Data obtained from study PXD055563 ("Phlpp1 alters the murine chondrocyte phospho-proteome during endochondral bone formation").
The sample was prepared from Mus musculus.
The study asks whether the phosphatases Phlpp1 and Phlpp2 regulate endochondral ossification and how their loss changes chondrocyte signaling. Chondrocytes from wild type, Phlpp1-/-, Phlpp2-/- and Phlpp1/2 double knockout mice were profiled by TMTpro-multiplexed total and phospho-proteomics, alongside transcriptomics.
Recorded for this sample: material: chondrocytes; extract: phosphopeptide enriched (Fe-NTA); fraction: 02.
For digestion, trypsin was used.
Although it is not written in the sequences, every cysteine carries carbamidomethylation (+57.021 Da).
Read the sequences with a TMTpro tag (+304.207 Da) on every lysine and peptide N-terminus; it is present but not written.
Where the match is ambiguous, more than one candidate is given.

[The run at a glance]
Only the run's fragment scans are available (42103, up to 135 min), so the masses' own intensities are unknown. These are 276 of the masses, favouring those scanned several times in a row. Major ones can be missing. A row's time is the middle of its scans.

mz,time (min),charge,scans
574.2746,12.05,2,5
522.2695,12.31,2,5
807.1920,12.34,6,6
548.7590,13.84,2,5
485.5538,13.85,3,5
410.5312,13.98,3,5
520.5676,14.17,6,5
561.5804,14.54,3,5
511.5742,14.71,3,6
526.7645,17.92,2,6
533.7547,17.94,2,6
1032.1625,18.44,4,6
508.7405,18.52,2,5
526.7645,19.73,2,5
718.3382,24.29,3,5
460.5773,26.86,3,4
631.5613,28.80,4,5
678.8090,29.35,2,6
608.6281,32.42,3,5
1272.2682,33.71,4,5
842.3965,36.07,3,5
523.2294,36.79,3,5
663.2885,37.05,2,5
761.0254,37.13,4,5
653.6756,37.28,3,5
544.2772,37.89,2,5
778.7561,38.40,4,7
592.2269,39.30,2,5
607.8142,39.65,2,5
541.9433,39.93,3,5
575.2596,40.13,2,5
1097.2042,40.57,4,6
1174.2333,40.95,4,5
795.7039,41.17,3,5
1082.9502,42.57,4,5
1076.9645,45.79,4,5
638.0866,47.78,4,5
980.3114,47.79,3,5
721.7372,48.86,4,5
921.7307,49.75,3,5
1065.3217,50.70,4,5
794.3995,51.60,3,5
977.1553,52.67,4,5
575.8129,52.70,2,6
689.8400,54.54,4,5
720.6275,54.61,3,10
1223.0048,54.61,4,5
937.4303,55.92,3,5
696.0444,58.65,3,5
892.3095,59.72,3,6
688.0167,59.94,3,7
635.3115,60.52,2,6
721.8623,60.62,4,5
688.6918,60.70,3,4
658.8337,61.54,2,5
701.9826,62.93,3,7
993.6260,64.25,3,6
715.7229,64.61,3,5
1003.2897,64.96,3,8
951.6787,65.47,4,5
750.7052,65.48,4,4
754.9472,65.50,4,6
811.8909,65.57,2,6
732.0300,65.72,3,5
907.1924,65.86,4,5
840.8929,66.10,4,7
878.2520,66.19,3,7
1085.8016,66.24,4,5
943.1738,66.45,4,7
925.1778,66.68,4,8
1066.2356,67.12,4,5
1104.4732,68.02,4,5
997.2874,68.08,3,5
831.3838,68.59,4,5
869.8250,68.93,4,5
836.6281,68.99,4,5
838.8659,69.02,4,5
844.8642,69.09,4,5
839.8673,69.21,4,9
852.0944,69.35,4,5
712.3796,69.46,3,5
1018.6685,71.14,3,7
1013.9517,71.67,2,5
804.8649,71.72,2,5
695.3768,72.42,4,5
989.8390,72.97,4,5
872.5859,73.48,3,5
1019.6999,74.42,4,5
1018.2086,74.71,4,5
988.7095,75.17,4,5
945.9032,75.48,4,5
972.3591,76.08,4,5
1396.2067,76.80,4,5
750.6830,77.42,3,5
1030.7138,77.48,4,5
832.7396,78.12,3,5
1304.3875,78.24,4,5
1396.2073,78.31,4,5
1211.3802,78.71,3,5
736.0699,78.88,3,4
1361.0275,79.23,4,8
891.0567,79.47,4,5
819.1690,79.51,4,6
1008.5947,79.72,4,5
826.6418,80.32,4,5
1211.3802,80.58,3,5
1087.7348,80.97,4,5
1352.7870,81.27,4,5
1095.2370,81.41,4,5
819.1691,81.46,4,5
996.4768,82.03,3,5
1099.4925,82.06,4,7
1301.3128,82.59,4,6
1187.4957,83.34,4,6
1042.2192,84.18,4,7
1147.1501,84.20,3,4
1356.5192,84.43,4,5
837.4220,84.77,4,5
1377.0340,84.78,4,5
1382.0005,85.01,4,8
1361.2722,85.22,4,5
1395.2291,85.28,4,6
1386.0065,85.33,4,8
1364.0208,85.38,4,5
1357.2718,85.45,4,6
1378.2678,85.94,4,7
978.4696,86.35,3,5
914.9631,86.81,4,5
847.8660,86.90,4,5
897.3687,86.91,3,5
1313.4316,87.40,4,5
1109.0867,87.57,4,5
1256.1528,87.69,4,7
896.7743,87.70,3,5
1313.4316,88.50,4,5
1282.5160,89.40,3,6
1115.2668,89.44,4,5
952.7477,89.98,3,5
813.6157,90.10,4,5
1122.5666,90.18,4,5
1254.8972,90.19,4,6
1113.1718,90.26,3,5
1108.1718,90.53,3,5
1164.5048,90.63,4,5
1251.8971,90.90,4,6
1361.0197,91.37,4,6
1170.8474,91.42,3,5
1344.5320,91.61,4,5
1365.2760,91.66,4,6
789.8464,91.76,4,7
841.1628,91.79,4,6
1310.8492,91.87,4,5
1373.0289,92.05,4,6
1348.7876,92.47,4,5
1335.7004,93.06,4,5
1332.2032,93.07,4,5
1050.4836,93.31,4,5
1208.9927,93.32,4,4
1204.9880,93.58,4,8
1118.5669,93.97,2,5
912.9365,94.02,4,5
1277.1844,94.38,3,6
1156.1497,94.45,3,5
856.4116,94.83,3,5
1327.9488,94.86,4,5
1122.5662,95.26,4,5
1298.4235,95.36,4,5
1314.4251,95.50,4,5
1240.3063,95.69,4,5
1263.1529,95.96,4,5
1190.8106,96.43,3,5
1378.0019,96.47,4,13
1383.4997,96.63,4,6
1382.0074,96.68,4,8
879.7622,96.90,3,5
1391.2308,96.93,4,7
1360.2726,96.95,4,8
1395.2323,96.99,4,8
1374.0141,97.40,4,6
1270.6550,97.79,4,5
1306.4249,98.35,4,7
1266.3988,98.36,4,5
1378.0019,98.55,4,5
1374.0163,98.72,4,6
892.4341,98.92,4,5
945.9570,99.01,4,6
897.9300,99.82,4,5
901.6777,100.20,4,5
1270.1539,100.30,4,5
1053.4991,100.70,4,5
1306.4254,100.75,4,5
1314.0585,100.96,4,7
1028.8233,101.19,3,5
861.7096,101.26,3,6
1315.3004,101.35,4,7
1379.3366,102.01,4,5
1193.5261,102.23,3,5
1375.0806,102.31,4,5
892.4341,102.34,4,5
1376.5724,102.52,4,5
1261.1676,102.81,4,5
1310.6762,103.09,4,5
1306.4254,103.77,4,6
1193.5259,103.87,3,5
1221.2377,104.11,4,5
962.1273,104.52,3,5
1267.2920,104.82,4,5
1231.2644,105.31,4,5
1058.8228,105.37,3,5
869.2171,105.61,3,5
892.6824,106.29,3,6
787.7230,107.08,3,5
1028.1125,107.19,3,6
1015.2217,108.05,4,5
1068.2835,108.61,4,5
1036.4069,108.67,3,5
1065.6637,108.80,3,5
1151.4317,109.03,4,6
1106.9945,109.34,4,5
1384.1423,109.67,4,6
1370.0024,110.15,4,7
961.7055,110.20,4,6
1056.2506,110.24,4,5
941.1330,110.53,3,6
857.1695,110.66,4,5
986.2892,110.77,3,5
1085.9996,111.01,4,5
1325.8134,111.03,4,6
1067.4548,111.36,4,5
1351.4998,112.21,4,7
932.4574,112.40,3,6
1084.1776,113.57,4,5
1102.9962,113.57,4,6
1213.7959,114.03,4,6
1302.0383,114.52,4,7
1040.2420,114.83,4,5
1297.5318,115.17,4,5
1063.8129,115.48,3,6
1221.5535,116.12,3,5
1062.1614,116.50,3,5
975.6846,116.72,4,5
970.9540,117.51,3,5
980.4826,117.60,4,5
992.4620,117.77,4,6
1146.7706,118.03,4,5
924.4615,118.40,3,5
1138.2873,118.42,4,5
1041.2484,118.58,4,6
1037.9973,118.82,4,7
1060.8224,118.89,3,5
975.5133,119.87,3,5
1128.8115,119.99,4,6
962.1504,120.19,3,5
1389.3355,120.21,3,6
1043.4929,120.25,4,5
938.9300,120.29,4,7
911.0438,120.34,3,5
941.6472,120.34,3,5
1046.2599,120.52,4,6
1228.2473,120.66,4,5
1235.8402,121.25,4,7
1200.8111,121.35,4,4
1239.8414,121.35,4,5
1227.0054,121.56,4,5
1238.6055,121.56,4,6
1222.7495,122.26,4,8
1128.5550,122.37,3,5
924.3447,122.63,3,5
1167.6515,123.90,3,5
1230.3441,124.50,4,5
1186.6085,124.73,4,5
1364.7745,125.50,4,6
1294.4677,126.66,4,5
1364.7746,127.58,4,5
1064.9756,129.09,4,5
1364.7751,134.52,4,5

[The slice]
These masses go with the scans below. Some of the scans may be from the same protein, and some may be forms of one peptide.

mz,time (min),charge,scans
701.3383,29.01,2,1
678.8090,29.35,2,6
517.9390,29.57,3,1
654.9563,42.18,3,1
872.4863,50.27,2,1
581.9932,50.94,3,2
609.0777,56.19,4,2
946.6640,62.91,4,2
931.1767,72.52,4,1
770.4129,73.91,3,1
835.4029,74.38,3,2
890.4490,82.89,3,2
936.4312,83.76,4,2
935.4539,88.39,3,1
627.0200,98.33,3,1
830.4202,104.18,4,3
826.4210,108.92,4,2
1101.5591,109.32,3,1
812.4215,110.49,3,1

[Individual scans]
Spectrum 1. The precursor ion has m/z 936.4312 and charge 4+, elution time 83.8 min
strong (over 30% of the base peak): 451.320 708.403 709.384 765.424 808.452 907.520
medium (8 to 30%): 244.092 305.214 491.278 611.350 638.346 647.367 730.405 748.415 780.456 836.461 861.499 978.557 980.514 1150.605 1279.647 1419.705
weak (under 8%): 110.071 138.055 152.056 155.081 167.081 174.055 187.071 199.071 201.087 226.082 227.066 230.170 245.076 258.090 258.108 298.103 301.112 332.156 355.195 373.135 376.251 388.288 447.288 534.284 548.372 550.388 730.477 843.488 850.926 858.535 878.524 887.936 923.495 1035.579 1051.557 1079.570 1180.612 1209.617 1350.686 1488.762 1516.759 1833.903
Assignment: ADFAVVAGDEAS(ph)PTTGGSSGENEGTAGSAGPCK
How sure: high
From: DNA ligase 3 (Lig3, P97386)
Assigned peaks:
GP internal: 155.08
GE internal: 187.07
EA internal: 201.09
EN-H2O internal: 226.08
DE-H2O internal: 227.07
EN internal: 244.09
DE internal: 245.08
PC internal: 258.09
GEN internal: 301.11
intact tag: 305.21
ENE internal: 373.14
b(1): 376.25
y(1): 451.32
b(2): 491.28
y(2): 611.35
b(3): 638.35
y(3): 708.40
b(4): 709.38
y(4): 765.42
a(5): 780.46
b(5): 808.45
y(5): 836.46
b(6): 907.52
y(6): 923.50
b(7): 978.56
y(7): 980.51
b(8): 1035.58
y(8): 1051.56
b(9): 1150.61
y(10): 1209.62
b(10): 1279.65
b(11): 1350.69
b(12)-H3PO4: 1419.71
b(13)-H3PO4: 1516.76

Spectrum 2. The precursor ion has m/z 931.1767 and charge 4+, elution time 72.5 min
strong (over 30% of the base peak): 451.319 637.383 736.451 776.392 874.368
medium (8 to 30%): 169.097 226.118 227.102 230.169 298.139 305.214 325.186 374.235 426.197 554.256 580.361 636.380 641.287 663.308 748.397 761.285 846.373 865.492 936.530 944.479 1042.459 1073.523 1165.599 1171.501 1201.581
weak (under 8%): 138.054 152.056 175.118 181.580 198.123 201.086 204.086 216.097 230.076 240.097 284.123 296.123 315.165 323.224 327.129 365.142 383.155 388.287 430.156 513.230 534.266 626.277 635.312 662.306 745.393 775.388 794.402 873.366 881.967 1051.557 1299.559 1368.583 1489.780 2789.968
Assignment: S(ph)CELPAEQSQCTGPESSPQVNDAEVGEK
How sure: very high
From: Rab proteins geranylgeranyltransferase component A (Chm, A2AD03)
Assigned peaks:
PA internal: 169.10
PQ-CO internal: 198.12
AE internal: 201.09
QS internal: 216.10
PQ internal: 226.12
PE internal: 227.10
ND internal: 230.08
GPE internal: 284.12
PAE internal: 298.14
intact tag: 305.21
PQV internal: 325.19
PAEQ internal: 426.20
NDAE internal: 430.16
y(1): 451.32
PAEQS internal: 513.23
b(2)-H3PO4: 534.27
PQVND internal: 554.26
y(2): 580.36
PESSPQ internal: 626.28
y(3): 637.38
PAEQSQ internal: 641.29
b(3)-H3PO4: 663.31
y(4): 736.45
y(11)++: 745.39
b(3): 761.29
b(4)-H3PO4: 776.39
a(4): 846.37
y(5): 865.49
b(4): 874.37
y(6): 936.53
b(6)-H3PO4: 944.48
b(6): 1042.46
y(7): 1051.56
b(7)-H3PO4: 1073.52
y(8): 1165.60
b(7): 1171.50
b(8)-H3PO4: 1201.58
b(8): 1299.56
b(9)-H2O: 1368.58
y(11): 1489.78

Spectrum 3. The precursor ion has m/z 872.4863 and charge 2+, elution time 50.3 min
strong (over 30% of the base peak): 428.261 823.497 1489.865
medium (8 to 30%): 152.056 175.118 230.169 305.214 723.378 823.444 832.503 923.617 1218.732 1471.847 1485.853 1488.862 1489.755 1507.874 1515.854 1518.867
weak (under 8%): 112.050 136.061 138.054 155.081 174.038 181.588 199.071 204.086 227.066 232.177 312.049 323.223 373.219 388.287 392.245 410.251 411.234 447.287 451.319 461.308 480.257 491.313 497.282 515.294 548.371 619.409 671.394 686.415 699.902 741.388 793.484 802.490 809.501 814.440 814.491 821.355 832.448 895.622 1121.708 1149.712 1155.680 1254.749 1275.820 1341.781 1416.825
Assignment: SVKPES(ph)PGVR
How sure: very high
From: Mitogen-activated protein kinase kinase kinase 1 (Map3k1, P53349)
Assigned peaks:
y(1): 175.12
intact tag: 305.21
b(1): 392.25
y(4)-H2O: 410.25
y(4)-NH3: 411.23
y(4): 428.26
b(2): 491.31
y(5)-H3PO4: 497.28
y(7)-H3PO4: 723.38
y(7): 821.36
p-H3PO4++: 823.50
a(3): 895.62
b(3): 923.62
a(5): 1121.71
b(5): 1149.71
y(8)-H3PO4: 1155.68
b(6)-H3PO4: 1218.73
y(9)-H3PO4: 1254.75

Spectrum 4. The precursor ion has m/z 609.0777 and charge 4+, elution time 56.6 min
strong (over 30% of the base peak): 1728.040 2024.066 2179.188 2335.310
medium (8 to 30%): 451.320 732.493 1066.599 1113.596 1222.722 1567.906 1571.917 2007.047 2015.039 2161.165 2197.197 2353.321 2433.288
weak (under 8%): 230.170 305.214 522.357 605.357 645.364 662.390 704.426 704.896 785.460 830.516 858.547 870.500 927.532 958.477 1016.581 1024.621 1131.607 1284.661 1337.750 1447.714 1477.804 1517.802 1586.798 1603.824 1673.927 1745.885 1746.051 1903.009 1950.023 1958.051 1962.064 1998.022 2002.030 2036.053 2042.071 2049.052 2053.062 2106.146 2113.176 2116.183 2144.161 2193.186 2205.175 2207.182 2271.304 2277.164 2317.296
Assignment: SNRPVS(ph)ADGNYRPLAK
How sure: very high
From: Pericentriolar material 1 protein (Pcm1, Q9R0L6)
Assigned peaks:
intact tag: 305.21
y(1): 451.32
y(2): 522.36
b(3)-NH3: 645.36
b(3): 662.39
y(10)++: 704.90
y(4): 732.49
b(6)-H3PO4: 927.53
b(8)-H3PO4: 1113.60
y(8): 1222.72
b(10)-H3PO4: 1284.66
y(9): 1337.75
b(11)-H3PO4: 1447.71
y(11)-H3PO4: 1477.80
b(12)-H3PO4: 1603.82
y(13)-H3PO4: 1673.93
p: 2433.29

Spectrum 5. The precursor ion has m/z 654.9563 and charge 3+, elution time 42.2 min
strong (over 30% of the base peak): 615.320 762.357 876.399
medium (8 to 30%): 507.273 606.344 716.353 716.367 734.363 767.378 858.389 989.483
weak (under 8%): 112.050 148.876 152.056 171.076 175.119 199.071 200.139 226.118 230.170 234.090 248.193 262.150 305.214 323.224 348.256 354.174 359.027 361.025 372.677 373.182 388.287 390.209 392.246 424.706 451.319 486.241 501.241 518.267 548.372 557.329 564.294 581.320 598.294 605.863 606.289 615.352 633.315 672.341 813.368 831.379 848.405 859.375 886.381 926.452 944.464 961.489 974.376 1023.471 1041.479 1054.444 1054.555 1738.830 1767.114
Assignment: SDGS(ph)ENLCTPQQSR
How sure: very high
From: Pericentriolar material 1 protein (Pcm1, Q9R0L6)
Assigned peaks:
y(1): 175.12
PQ internal: 226.12
y(2): 262.15
intact tag: 305.21
PQQ internal: 354.17
y(3)-NH3: 373.18
y(3): 390.21
b(1): 392.25
y(8)-H2O++: 486.24
y(4)-NH3: 501.24
b(2): 507.27
y(4): 518.27
b(3): 564.29
y(5)-NH3: 598.29
y(5): 615.32
b(4)-H3PO4: 633.32
y(6): 716.37
b(5)-H3PO4: 762.36
y(7)-H2O: 858.39
y(7)-NH3: 859.38
y(7): 876.40
b(6): 974.38
y(8): 989.48

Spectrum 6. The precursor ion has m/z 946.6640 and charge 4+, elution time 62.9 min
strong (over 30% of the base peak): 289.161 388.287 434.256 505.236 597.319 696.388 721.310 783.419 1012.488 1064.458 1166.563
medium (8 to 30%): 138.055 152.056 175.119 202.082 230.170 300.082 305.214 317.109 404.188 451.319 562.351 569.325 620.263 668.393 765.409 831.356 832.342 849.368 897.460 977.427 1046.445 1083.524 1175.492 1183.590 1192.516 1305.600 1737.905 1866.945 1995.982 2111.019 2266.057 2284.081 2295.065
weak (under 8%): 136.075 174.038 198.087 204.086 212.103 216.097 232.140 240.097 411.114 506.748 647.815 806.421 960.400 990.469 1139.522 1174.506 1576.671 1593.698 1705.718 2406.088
Assignment: no confident match

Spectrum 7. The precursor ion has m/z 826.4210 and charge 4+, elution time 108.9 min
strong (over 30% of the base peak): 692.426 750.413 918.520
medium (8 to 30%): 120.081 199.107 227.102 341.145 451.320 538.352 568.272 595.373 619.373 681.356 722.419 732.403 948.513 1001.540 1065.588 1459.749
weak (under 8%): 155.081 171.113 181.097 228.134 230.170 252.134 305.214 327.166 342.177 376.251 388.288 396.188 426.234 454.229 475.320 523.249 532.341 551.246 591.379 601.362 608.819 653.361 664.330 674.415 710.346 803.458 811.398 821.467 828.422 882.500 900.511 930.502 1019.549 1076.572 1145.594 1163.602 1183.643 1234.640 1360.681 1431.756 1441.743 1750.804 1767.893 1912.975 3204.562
Assignment: AVGSMPTAGSAGS(ph)VPENLNLFPEPGSK
How sure: high
From: Stromal membrane-associated protein 2 (Smap2, Q7TN29)
Assigned peaks:
imm(F): 120.08
PG internal: 155.08
PT-CO internal: 171.11
PT-H2O internal: 181.10
PT internal: 199.11
PE internal: 227.10
NL internal: 228.13
intact tag: 305.21
PTAG internal: 327.17
PEN internal: 341.15
NLN internal: 342.18
b(1): 376.25
y(1): 451.32
PENL internal: 454.23
b(2): 475.32
b(3): 532.34
y(2): 538.35
PENLN internal: 568.27
a(4): 591.38
y(3): 595.37
b(4)-H2O: 601.36
b(4): 619.37
y(4)-H2O: 674.42
PENLNL internal: 681.36
y(4): 692.43
a(5): 722.42
b(5)-H2O: 732.40
b(5): 750.41
y(5)-H2O: 803.46
y(5): 821.47
y(6)-H2O: 900.51
y(6): 918.52
b(7)-H2O: 930.50
b(7): 948.51
b(8)-H2O: 1001.54
b(8): 1019.55
y(7): 1065.59
b(9): 1076.57
b(10)-H2O: 1145.59
b(10): 1163.60
b(11): 1234.64
b(13)-H3PO4: 1360.68
b(14)-H3PO4: 1459.75
b(18)-H3PO4: 1912.98

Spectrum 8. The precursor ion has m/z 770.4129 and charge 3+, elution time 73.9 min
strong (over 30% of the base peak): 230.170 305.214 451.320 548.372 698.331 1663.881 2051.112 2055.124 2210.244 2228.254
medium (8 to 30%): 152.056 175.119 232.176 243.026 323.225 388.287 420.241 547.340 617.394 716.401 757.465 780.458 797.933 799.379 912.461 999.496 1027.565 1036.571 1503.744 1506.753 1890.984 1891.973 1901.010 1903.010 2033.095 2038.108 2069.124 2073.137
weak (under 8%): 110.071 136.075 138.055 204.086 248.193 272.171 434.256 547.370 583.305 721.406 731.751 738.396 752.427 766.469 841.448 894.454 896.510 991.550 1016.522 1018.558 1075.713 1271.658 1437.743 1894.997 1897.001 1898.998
Assignment: DYDTLSKYS(ph)PK
How sure: very high
From: BAR/IMD domain-containing adapter protein 2-like 1 (Baiap2l1, Q9DBJ3)
Assigned peaks:
imm(Y): 136.08
intact tag: 305.21
b(1): 420.24
y(1): 451.32
y(2): 548.37
b(2): 583.31
y(3)-H3PO4: 617.39
b(3): 698.33
b(7)++: 716.40
y(8)-H3PO4++: 757.47
y(4)-H3PO4: 780.46
b(8)++: 797.93
b(4): 799.38
b(5)-H2O: 894.45
y(10)-H3PO4++: 896.51
b(5): 912.46
b(6): 999.50
b(9)-H3PO4: 1663.88

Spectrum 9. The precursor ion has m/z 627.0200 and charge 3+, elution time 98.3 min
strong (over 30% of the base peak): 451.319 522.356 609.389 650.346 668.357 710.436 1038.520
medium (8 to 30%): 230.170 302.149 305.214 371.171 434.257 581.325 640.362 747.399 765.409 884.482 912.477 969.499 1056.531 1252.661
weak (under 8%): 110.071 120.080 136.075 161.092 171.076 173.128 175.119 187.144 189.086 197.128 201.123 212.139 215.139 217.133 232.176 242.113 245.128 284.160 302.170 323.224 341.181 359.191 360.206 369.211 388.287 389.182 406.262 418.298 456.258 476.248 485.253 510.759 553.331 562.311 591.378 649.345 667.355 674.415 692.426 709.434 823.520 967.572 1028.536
Assignment: EFSPFGSITSAK
How sure: very high
From: a variant or close relative of Polyadenylate-binding protein 1 (Pabpc1, P29341)
Assigned peaks:
imm(F): 120.08
TS-CO internal: 161.09
TS-H2O internal: 171.08
SI-CO internal: 173.13
IT-CO internal: 187.14
TS internal: 189.09
IT-H2O internal: 197.13
SI internal: 201.12
IT internal: 215.14
PF-CO internal: 217.13
PF internal: 245.13
SIT-H2O internal: 284.16
PFG internal: 302.15
SIT internal: 302.17
intact tag: 305.21
GSIT internal: 359.19
SPFG internal: 389.18
a(1): 406.26
b(1): 434.26
y(1): 451.32
y(2): 522.36
a(2): 553.33
b(2): 581.33
y(3)-H2O: 591.38
y(3): 609.39
a(3): 640.36
b(3)-H2O: 650.35
b(3): 668.36
y(4)-H2O: 692.43
y(4): 710.44
b(4)-H2O: 747.40
b(4): 765.41
y(5): 823.52
a(5): 884.48
b(5): 912.48
y(7): 967.57
b(6): 969.50
a(7): 1028.54
b(7)-H2O: 1038.52
b(7): 1056.53
b(9)-H2O: 1252.66

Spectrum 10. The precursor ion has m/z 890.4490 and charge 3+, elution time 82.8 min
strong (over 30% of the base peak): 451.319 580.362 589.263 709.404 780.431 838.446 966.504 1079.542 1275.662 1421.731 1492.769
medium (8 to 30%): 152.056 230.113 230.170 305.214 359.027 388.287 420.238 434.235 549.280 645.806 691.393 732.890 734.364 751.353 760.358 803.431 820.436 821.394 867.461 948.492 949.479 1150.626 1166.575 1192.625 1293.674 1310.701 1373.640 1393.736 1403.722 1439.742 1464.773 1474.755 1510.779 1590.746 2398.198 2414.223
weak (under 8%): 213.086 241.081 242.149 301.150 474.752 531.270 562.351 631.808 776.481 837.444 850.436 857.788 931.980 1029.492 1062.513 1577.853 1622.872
Assignment: RSYSS(ph)PDITQALQEEEK
How sure: moderate
Competing matches: RSYS(ph)SPDITQALQEEEK (very low)
From: Ubiquitin carboxyl-terminal hydrolase 8 (Usp8, Q80U87)
Assigned peaks, taking the likeliest candidate:
PD internal: 213.09
TQ internal: 230.11
LQ internal: 242.15
TQA internal: 301.15
intact tag: 305.21
b(5)-H3PO4++: 434.24
y(1): 451.32
y(5)-H2O++: 474.75
y(2)-H2O: 562.35
y(2): 580.36
b(7)++: 589.26
b(8)++: 645.81
y(3)-H2O: 691.39
y(3): 709.40
b(10)-H2O++: 751.35
b(10)++: 760.36
b(4)-H2O: 780.43
b(12)-H3PO4++: 803.43
y(4)-H2O: 820.44
y(4): 838.45
p-H3PO4+++: 857.79
b(5)-H3PO4: 867.46
b(14)-H3PO4++: 931.98
y(5)-H2O: 948.49
y(5)-NH3: 949.48
y(5): 966.50
b(7)-H3PO4: 1079.54
y(7): 1150.63
b(8)-H3PO4: 1192.63
b(9)-H3PO4: 1293.67
b(9)-H2O: 1373.64
b(10)-H3PO4: 1421.73
b(11)-H3PO4: 1492.77
b(11): 1590.75

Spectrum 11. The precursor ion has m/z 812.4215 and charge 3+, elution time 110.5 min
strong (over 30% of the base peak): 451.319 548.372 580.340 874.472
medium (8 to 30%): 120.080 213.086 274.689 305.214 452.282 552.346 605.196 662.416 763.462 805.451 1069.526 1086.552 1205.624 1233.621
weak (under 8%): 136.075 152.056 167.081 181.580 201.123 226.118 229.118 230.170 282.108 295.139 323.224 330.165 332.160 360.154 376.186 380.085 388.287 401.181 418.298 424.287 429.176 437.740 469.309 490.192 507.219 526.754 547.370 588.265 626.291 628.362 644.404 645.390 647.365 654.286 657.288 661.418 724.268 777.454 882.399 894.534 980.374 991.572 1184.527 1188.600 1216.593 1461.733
Assignment: FQPQS(ph)PDFLDITNPK
How sure: very high
From: Ubiquitin recognition factor in ER-associated degradation protein 1 (Ufd1, P70362)
Assigned peaks:
imm(F): 120.08
LD-CO internal: 201.12
PD internal: 213.09
QP internal: 226.12
LD internal: 229.12
y(2)++: 274.69
intact tag: 305.21
DIT internal: 330.17
PDF internal: 360.15
DFL internal: 376.19
S(ph)PD internal: 380.09
a(1): 424.29
y(1): 451.32
b(1): 452.28
y(2): 548.37
a(2): 552.35
b(2): 580.34
PDFLD internal: 588.27
PQS(ph)PD internal: 605.20
y(3)-H2O: 644.40
y(3)-NH3: 645.39
y(3): 662.42
y(4): 763.46
a(4): 777.45
b(4): 805.45
b(5)-H3PO4: 874.47
y(6): 991.57
b(7)-H3PO4: 1086.55
b(7): 1184.53
b(8)-H3PO4: 1233.62
b(10)-H3PO4: 1461.73

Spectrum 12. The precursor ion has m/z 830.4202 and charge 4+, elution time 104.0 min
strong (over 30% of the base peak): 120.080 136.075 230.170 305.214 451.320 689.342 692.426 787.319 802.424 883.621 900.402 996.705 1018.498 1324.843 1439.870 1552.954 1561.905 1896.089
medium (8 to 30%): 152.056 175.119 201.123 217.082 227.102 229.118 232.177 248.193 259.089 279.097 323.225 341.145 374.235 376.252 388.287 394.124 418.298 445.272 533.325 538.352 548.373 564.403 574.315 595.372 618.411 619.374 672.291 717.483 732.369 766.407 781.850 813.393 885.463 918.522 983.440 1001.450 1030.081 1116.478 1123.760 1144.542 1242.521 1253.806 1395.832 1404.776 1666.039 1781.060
Compared with scan 7, the neutral mass is about 16.00 Da heavier. Shared peaks include scan 7's b(1), b(4), y(1), y(2), y(3), y(4) and y(6). Moved by the same mass: that scan's b(5) to 766.41.
Assignment: AVGSM(ox)PT(ph)AGSAGSVPENLNLFPEPGSK
How sure: low
Competing matches: AVGSM(ox)PTAGS(ph)AGSVPENLNLFPEPGSK (very low); AVGSM(ox)PTAGSAGS(ph)VPENLNLFPEPGSK (very low)
From: Stromal membrane-associated protein 2 (Smap2, Q7TN29)
Assigned peaks, taking the likeliest candidate:
imm(F): 120.08
intact tag: 305.21
b(1): 376.25
y(1): 451.32
y(2): 538.35
y(3): 595.37
b(4): 619.37
y(4): 692.43
b(5): 766.41
y(6): 918.52

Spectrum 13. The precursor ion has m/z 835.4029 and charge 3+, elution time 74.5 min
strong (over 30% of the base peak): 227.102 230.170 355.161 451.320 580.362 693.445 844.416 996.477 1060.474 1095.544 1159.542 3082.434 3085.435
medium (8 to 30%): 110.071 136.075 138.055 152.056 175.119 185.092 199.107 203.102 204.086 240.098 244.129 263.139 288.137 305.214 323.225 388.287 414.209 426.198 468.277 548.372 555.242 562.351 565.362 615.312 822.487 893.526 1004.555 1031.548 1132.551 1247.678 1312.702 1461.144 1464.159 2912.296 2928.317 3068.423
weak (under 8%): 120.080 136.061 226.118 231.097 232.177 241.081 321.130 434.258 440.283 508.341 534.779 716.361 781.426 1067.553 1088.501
Assignment: YM(ox)TQM(ox)S(ph)VPEQAELEK
How sure: very high
From: Pericentriolar material 1 protein (Pcm1, Q9R0L6)
Assigned peaks:
imm(Y): 136.08
intact tag: 305.21
PEQ internal: 355.16
PEQA internal: 426.20
a(1): 440.28
y(1): 451.32
b(1): 468.28
PEQAE internal: 555.24
y(2)-H2O: 562.35
y(2): 580.36
b(2): 615.31
y(3): 693.45
b(3): 716.36
y(4): 822.49
b(4): 844.42
y(5): 893.53
y(6)-NH3: 1004.56
b(6)-H3PO4: 1060.47
b(7)-H3PO4: 1159.54
y(8): 1247.68

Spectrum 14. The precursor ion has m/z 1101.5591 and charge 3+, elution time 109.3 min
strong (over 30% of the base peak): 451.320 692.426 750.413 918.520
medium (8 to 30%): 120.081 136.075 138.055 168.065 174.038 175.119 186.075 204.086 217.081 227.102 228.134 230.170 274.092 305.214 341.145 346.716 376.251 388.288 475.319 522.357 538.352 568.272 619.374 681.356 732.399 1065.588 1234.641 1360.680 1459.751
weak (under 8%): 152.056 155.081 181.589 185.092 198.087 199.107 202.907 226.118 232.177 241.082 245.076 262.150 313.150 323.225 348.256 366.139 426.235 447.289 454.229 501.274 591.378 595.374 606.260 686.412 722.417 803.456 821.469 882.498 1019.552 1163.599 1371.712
Same neutral mass as scan 7, at another charge and at about the same time. The peaks in common include scan 7's b(11), y(1), y(2), y(3), y(4), y(5), y(6) and y(7).
Assignment: AVGSMPTAGSAGS(ph)VPENLNLFPEPGSK
How sure: very high
From: Stromal membrane-associated protein 2 (Smap2, Q7TN29)
Assigned peaks:
imm(F): 120.08
PG internal: 155.08
PT internal: 199.11
PE internal: 227.10
NL internal: 228.13
intact tag: 305.21
PEN internal: 341.15
y(4)++: 346.72
a(1): 348.26
b(1): 376.25
y(1): 451.32
PENL internal: 454.23
b(2): 475.32
y(2): 538.35
PENLN internal: 568.27
a(4): 591.38
y(3): 595.37
b(4): 619.37
PENLNL internal: 681.36
y(4): 692.43
a(5): 722.42
b(5)-H2O: 732.40
b(5): 750.41
y(5)-H2O: 803.46
y(5): 821.47
y(6): 918.52
b(8): 1019.55
y(7): 1065.59
b(10): 1163.60
b(11): 1234.64
b(13)-H3PO4: 1360.68
b(14)-H3PO4: 1459.75

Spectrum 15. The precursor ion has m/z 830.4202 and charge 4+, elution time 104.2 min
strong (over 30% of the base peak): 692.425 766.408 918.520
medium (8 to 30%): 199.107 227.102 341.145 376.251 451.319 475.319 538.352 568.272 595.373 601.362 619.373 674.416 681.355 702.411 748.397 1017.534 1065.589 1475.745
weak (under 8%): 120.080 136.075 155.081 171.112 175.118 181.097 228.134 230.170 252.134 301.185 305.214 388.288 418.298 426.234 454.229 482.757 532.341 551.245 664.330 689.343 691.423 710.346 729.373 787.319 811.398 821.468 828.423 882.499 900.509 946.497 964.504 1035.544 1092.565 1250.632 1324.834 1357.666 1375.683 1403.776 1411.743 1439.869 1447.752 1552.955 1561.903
Against scan 14, this peptide measures about 16.00 Da heavier. Recurring here: scan 14's b(4), y(1), y(2), y(3), y(4), y(5), y(6) and y(7). Moved by the same mass: scan 14's b(5) to 766.41, b(8) to 1035.54, b(11) to 1250.63.
Assignment: AVGSM(ox)PTAGSAGS(ph)VPENLNLFPEPGSK
How sure: high
Competing matches: AVGSM(ox)PTAGS(ph)AGSVPENLNLFPEPGSK (very low)
From: Stromal membrane-associated protein 2 (Smap2, Q7TN29)
Assigned peaks, taking the likeliest candidate:
imm(F): 120.08
PG internal: 155.08
PT-CO internal: 171.11
PT-H2O internal: 181.10
PT internal: 199.11
PE internal: 227.10
NL internal: 228.13
intact tag: 305.21
PEN internal: 341.15
b(1): 376.25
y(1): 451.32
PENL internal: 454.23
b(2): 475.32
b(3): 532.34
y(2): 538.35
PENLN internal: 568.27
y(3): 595.37
b(4)-H2O: 601.36
b(4): 619.37
y(4)-H2O: 674.42
PENLNL internal: 681.36
y(4): 692.43
b(5)-CH4SO: 702.41
b(5)-H2O: 748.40
b(5): 766.41
y(5): 821.47
y(6)-H2O: 900.51
y(6): 918.52
b(7)-H2O: 946.50
b(7): 964.50
b(8)-H2O: 1017.53
b(8): 1035.54
y(7): 1065.59
b(9): 1092.57
b(11): 1250.63
b(14)-H3PO4: 1475.75

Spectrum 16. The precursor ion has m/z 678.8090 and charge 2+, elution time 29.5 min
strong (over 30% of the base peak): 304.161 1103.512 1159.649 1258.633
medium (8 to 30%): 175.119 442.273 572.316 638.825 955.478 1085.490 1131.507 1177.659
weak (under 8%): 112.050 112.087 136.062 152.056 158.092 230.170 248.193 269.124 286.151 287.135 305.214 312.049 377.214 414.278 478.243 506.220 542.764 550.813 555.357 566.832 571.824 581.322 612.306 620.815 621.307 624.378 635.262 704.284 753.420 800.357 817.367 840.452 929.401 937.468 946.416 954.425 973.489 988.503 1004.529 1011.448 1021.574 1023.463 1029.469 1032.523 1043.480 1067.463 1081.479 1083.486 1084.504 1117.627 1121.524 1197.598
Assignment: HIS(ph)ESDER
How sure: very high
From: Pericentriolar material 1 protein (Pcm1, Q9R0L6)
Assigned peaks:
imm(R-NH3): 112.09
y(1)-NH3: 158.09
y(1): 175.12
y(2)-H2O: 286.15
y(2)-NH3: 287.14
y(2): 304.16
intact tag: 305.21
b(4)-H3PO4++: 377.21
a(1): 414.28
b(1): 442.27
b(6)-H3PO4++: 478.24
y(4): 506.22
b(7)-H3PO4++: 542.76
b(2): 555.36
b(3)-H3PO4: 624.38
y(5): 635.26
y(6)-H3PO4: 704.28
b(4)-H3PO4: 753.42
y(7)-H3PO4: 817.37
b(5)-H3PO4: 840.45
b(6)-H3PO4: 955.48

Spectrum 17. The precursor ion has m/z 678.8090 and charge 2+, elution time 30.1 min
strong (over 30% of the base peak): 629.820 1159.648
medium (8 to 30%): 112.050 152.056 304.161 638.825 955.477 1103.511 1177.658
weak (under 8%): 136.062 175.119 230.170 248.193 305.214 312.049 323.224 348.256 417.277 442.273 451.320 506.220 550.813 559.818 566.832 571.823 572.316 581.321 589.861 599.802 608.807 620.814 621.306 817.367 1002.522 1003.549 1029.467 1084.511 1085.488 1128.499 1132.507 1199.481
The same precursor as scan 16. The peaks in common include scan 16's b(1), y(1), y(2) and y(4).
Assignment: HIS(ph)ESDER
How sure: high
From: Pericentriolar material 1 protein (Pcm1, Q9R0L6)
Assigned peaks:
y(1): 175.12
y(2): 304.16
intact tag: 305.21
b(1): 442.27
y(4): 506.22
p-H3PO4++: 629.82
y(7)-H3PO4: 817.37
b(6)-H3PO4: 955.48
b(7)-H3PO4: 1084.51

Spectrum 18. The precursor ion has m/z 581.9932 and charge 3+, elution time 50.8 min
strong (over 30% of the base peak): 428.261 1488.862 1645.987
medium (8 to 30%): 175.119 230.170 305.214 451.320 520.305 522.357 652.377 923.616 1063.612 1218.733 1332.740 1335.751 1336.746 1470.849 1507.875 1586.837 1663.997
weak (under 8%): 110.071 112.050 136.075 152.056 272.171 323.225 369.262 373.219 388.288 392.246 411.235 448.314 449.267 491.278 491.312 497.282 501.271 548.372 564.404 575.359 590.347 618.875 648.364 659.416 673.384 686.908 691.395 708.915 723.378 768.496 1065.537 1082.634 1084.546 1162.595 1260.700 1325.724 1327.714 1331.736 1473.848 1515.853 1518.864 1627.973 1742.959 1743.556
Same neutral mass as scan 3, at another charge. The peaks in common include scan 3's b(1), b(2), b(3), y(1) and y(4).
Assignment: SVKPES(ph)PGVR
How sure: very high
From: Mitogen-activated protein kinase kinase kinase 1 (Map3k1, P53349)
Assigned peaks:
y(1): 175.12
intact tag: 305.21
b(1): 392.25
y(4)-NH3: 411.24
y(4): 428.26
b(2): 491.31
y(5)-H3PO4: 497.28
b(5)++: 575.36
b(8)-H3PO4++: 686.91
y(7)-H3PO4: 723.38
b(3): 923.62
b(6)-H3PO4: 1218.73

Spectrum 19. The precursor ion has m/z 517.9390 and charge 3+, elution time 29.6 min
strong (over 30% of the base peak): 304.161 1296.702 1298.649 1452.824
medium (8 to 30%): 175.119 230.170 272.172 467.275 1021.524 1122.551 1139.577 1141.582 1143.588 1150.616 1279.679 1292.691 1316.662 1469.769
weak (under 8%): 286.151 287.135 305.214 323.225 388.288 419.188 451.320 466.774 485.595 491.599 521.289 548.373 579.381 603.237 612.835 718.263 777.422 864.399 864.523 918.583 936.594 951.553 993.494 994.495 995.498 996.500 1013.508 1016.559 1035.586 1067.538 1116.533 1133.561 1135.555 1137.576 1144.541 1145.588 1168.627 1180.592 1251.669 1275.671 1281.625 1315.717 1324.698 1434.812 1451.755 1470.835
Assignment: TDS(ph)REQK
How sure: high
From: DNA mismatch repair protein Mlh1 (Mlh1, Q9JK91)
Assigned peaks:
intact tag: 305.21
y(1): 451.32
y(5)-H3PO4++: 467.28
b(2): 521.29
y(2): 579.38
y(4): 864.52
y(5)-H2O: 1013.51

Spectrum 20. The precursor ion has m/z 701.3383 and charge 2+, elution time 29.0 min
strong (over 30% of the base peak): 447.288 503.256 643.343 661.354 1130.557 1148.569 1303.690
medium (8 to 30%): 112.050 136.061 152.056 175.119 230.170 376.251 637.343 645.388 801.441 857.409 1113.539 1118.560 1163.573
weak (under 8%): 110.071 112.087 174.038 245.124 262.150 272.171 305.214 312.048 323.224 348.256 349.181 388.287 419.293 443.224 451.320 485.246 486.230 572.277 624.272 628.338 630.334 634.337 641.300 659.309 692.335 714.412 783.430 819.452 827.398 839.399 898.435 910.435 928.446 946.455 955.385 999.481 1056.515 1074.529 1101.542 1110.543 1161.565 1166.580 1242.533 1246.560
Assignment: AAPTSS(ph)PGSSR
How sure: high
Competing matches: AAPTS(ph)SPGSSR (very low)
From: DNA mismatch repair protein Mlh1 (Mlh1, Q9JK91)
Assigned peaks, taking the likeliest candidate:
imm(R-NH3): 112.09
y(1): 175.12
y(2)-NH3: 245.12
y(2): 262.15
intact tag: 305.21
a(1): 348.26
y(3): 349.18
b(1): 376.25
a(2): 419.29
b(2): 447.29
y(5)-H2O: 485.25
y(5)-NH3: 486.23
y(5): 503.26
y(6)-H3PO4: 572.28
b(4): 645.39
y(7)-H3PO4: 659.31
p-H2O++: 692.34
b(5)-H2O: 714.41
b(6)-H3PO4: 801.44
y(9)-H3PO4: 857.41
y(10)-H3PO4: 928.45
y(9): 955.39

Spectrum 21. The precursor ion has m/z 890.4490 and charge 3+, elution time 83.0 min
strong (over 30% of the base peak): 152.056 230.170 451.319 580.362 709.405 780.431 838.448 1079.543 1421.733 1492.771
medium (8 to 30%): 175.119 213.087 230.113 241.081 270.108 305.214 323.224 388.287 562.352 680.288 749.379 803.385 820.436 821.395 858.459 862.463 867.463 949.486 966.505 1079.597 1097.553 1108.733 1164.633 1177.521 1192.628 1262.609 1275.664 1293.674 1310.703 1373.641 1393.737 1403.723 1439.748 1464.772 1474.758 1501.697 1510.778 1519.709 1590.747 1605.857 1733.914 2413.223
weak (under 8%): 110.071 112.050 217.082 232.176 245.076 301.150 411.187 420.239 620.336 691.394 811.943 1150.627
Assignment: RSYSS(ph)PDITQALQEEEK
How sure: moderate
Competing matches: RSYS(ph)SPDITQALQEEEK (very low); RS(ph)YSSPDITQALQEEEK (very low)
From: Ubiquitin carboxyl-terminal hydrolase 8 (Usp8, Q80U87)
Assigned peaks, taking the likeliest candidate:
PD internal: 213.09
TQ internal: 230.11
TQA internal: 301.15
intact tag: 305.21
y(1): 451.32
y(2)-H2O: 562.35
y(2): 580.36
y(3)-H2O: 691.39
y(3): 709.41
b(4)-H2O: 780.43
y(4)-H2O: 820.44
y(4): 838.45
b(5)-H3PO4: 867.46
y(5)-NH3: 949.49
y(5): 966.51
b(7)-H3PO4: 1079.54
y(6): 1079.60
y(7): 1150.63
b(7): 1177.52
b(8)-H3PO4: 1192.63
b(9)-H3PO4: 1293.67
b(9)-H2O: 1373.64
b(10)-H3PO4: 1421.73
b(11)-H3PO4: 1492.77
b(10)-H2O: 1501.70
b(10): 1519.71
b(11): 1590.75
b(12)-H3PO4: 1605.86
b(13)-H3PO4: 1733.91

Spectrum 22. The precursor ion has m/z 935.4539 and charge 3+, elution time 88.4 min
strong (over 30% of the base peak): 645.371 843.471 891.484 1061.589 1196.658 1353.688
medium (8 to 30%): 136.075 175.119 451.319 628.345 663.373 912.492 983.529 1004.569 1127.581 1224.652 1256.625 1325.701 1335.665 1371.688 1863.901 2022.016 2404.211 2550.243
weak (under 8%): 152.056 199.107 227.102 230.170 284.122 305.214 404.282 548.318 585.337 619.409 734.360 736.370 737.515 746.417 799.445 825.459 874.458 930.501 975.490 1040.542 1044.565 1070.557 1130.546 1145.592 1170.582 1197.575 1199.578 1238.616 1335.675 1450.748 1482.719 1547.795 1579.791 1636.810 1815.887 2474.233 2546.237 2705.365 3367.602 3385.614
Assignment: RSDLDLGYEPEGSAS(ph)PTPPYLR
How sure: high
From: Axin-1 (Axin1, O35625)
Assigned peaks:
imm(Y): 136.08
y(1): 175.12
PT internal: 199.11
EP internal: 227.10
PEG internal: 284.12
intact tag: 305.21
y(4): 548.32
y(5)-NH3: 628.35
y(5): 645.37
b(3): 663.37
y(6): 746.42
y(7)-H2O: 825.46
y(7): 843.47
b(5)-NH3: 874.46
b(5): 891.48
y(8)-H3PO4: 912.49
y(9)-H3PO4: 983.53
b(6): 1004.57
b(7)-NH3: 1044.57
b(7): 1061.59
y(10)-H3PO4: 1070.56
y(11)-H3PO4: 1127.58
a(8): 1196.66
b(8): 1224.65
y(12)-H3PO4: 1256.63
a(9): 1325.70
b(9)-H2O: 1335.68
b(9): 1353.69
b(10): 1450.75
y(14)-H3PO4: 1482.72
b(11): 1579.79
b(12): 1636.81
y(17)-H3PO4: 1815.89
b(15)-H3PO4: 1863.90

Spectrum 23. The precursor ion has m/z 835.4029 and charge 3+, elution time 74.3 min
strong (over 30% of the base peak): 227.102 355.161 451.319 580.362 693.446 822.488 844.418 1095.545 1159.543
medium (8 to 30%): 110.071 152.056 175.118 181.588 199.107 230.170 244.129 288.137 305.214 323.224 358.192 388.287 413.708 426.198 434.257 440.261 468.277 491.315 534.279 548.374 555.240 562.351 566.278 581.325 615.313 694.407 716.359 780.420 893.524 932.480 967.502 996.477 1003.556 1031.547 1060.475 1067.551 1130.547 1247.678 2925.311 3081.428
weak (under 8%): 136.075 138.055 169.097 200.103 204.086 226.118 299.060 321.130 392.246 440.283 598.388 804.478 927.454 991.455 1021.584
Same precursor as scan 13 and at about the same time. Shared peaks include scan 13's b(3), b(4), y(1), y(2), y(3), y(4), y(5) and y(8).
Assignment: YM(ox)TQM(ox)S(ph)VPEQAELEK
How sure: very high
From: Pericentriolar material 1 protein (Pcm1, Q9R0L6)
Assigned peaks:
imm(Y): 136.08
PE-CO internal: 199.11
QA internal: 200.10
PE internal: 227.10
intact tag: 305.21
PEQ internal: 355.16
PEQA internal: 426.20
a(1): 440.28
y(1): 451.32
b(1): 468.28
PEQAE internal: 555.24
y(2)-H2O: 562.35
y(2): 580.36
b(2): 615.31
y(3): 693.45
b(3): 716.36
b(4)-CH4SO: 780.42
y(4)-H2O: 804.48
y(4): 822.49
b(4): 844.42
y(5): 893.52
b(5)-CH4SO: 927.45
b(5): 991.46
y(6): 1021.58
b(6)-H3PO4: 1060.48
b(7)-H3PO4: 1159.54
y(8): 1247.68

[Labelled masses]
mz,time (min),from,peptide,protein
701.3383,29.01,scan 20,AAPTSS(ph)PGSSR (site uncertain),Mlh1
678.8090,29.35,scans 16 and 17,HIS(ph)ESDER,Pcm1
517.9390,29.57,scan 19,TDS(ph)REQK,Mlh1
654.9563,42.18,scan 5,SDGS(ph)ENLCTPQQSR,Pcm1
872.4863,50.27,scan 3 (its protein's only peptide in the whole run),SVKPES(ph)PGVR,Map3k1 (rests on one peptide)
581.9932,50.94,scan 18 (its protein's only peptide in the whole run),SVKPES(ph)PGVR,Map3k1 (rests on one peptide)
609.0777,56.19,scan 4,SNRPVS(ph)ADGNYRPLAK,Pcm1
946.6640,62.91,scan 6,unlabelled,-
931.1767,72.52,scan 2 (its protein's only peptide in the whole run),S(ph)CELPAEQSQCTGPESSPQVNDAEVGEK,Chm (rests on one peptide)
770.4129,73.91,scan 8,DYDTLSKYS(ph)PK,Baiap2l1
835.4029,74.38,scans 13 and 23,YM(ox)TQM(ox)S(ph)VPEQAELEK,Pcm1
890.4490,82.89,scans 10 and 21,RSYSS(ph)PDITQALQEEEK (site uncertain),Usp8
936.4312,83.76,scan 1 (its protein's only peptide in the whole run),ADFAVVAGDEAS(ph)PTTGGSSGENEGTAGSAGPCK,Lig3 (rests on one peptide)
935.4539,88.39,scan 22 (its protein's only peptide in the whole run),RSDLDLGYEPEGSAS(ph)PTPPYLR,Axin1 (rests on one peptide)
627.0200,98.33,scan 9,EFSPFGSITSAK,a variant or close relative of Pabpc1
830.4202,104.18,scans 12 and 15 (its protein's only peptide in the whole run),AVGSM(ox)PTAGSAGS(ph)VPENLNLFPEPGSK (site uncertain),Smap2 (rests on one peptide)
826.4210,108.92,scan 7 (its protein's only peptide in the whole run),AVGSMPTAGSAGS(ph)VPENLNLFPEPGSK,Smap2 (rests on one peptide)
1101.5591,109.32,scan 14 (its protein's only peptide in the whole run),AVGSMPTAGSAGS(ph)VPENLNLFPEPGSK,Smap2 (rests on one peptide)
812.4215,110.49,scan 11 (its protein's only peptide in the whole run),FQPQS(ph)PDFLDITNPK,Ufd1 (rests on one peptide)

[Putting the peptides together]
- Scans 4, 5, 13, 16, 17 and 23: 4 peptides of Pericentriolar material 1 protein (Pcm1, Q9R0L6). These scans cover residues 88-102, 867-880, 952-967 and 1430-1437 of its 2025 residues.
- Scans 19 and 20: 2 peptides of DNA mismatch repair protein Mlh1 (Mlh1, Q9JK91). These scans cover residues 386-392 and 464-474 of its 760 residues.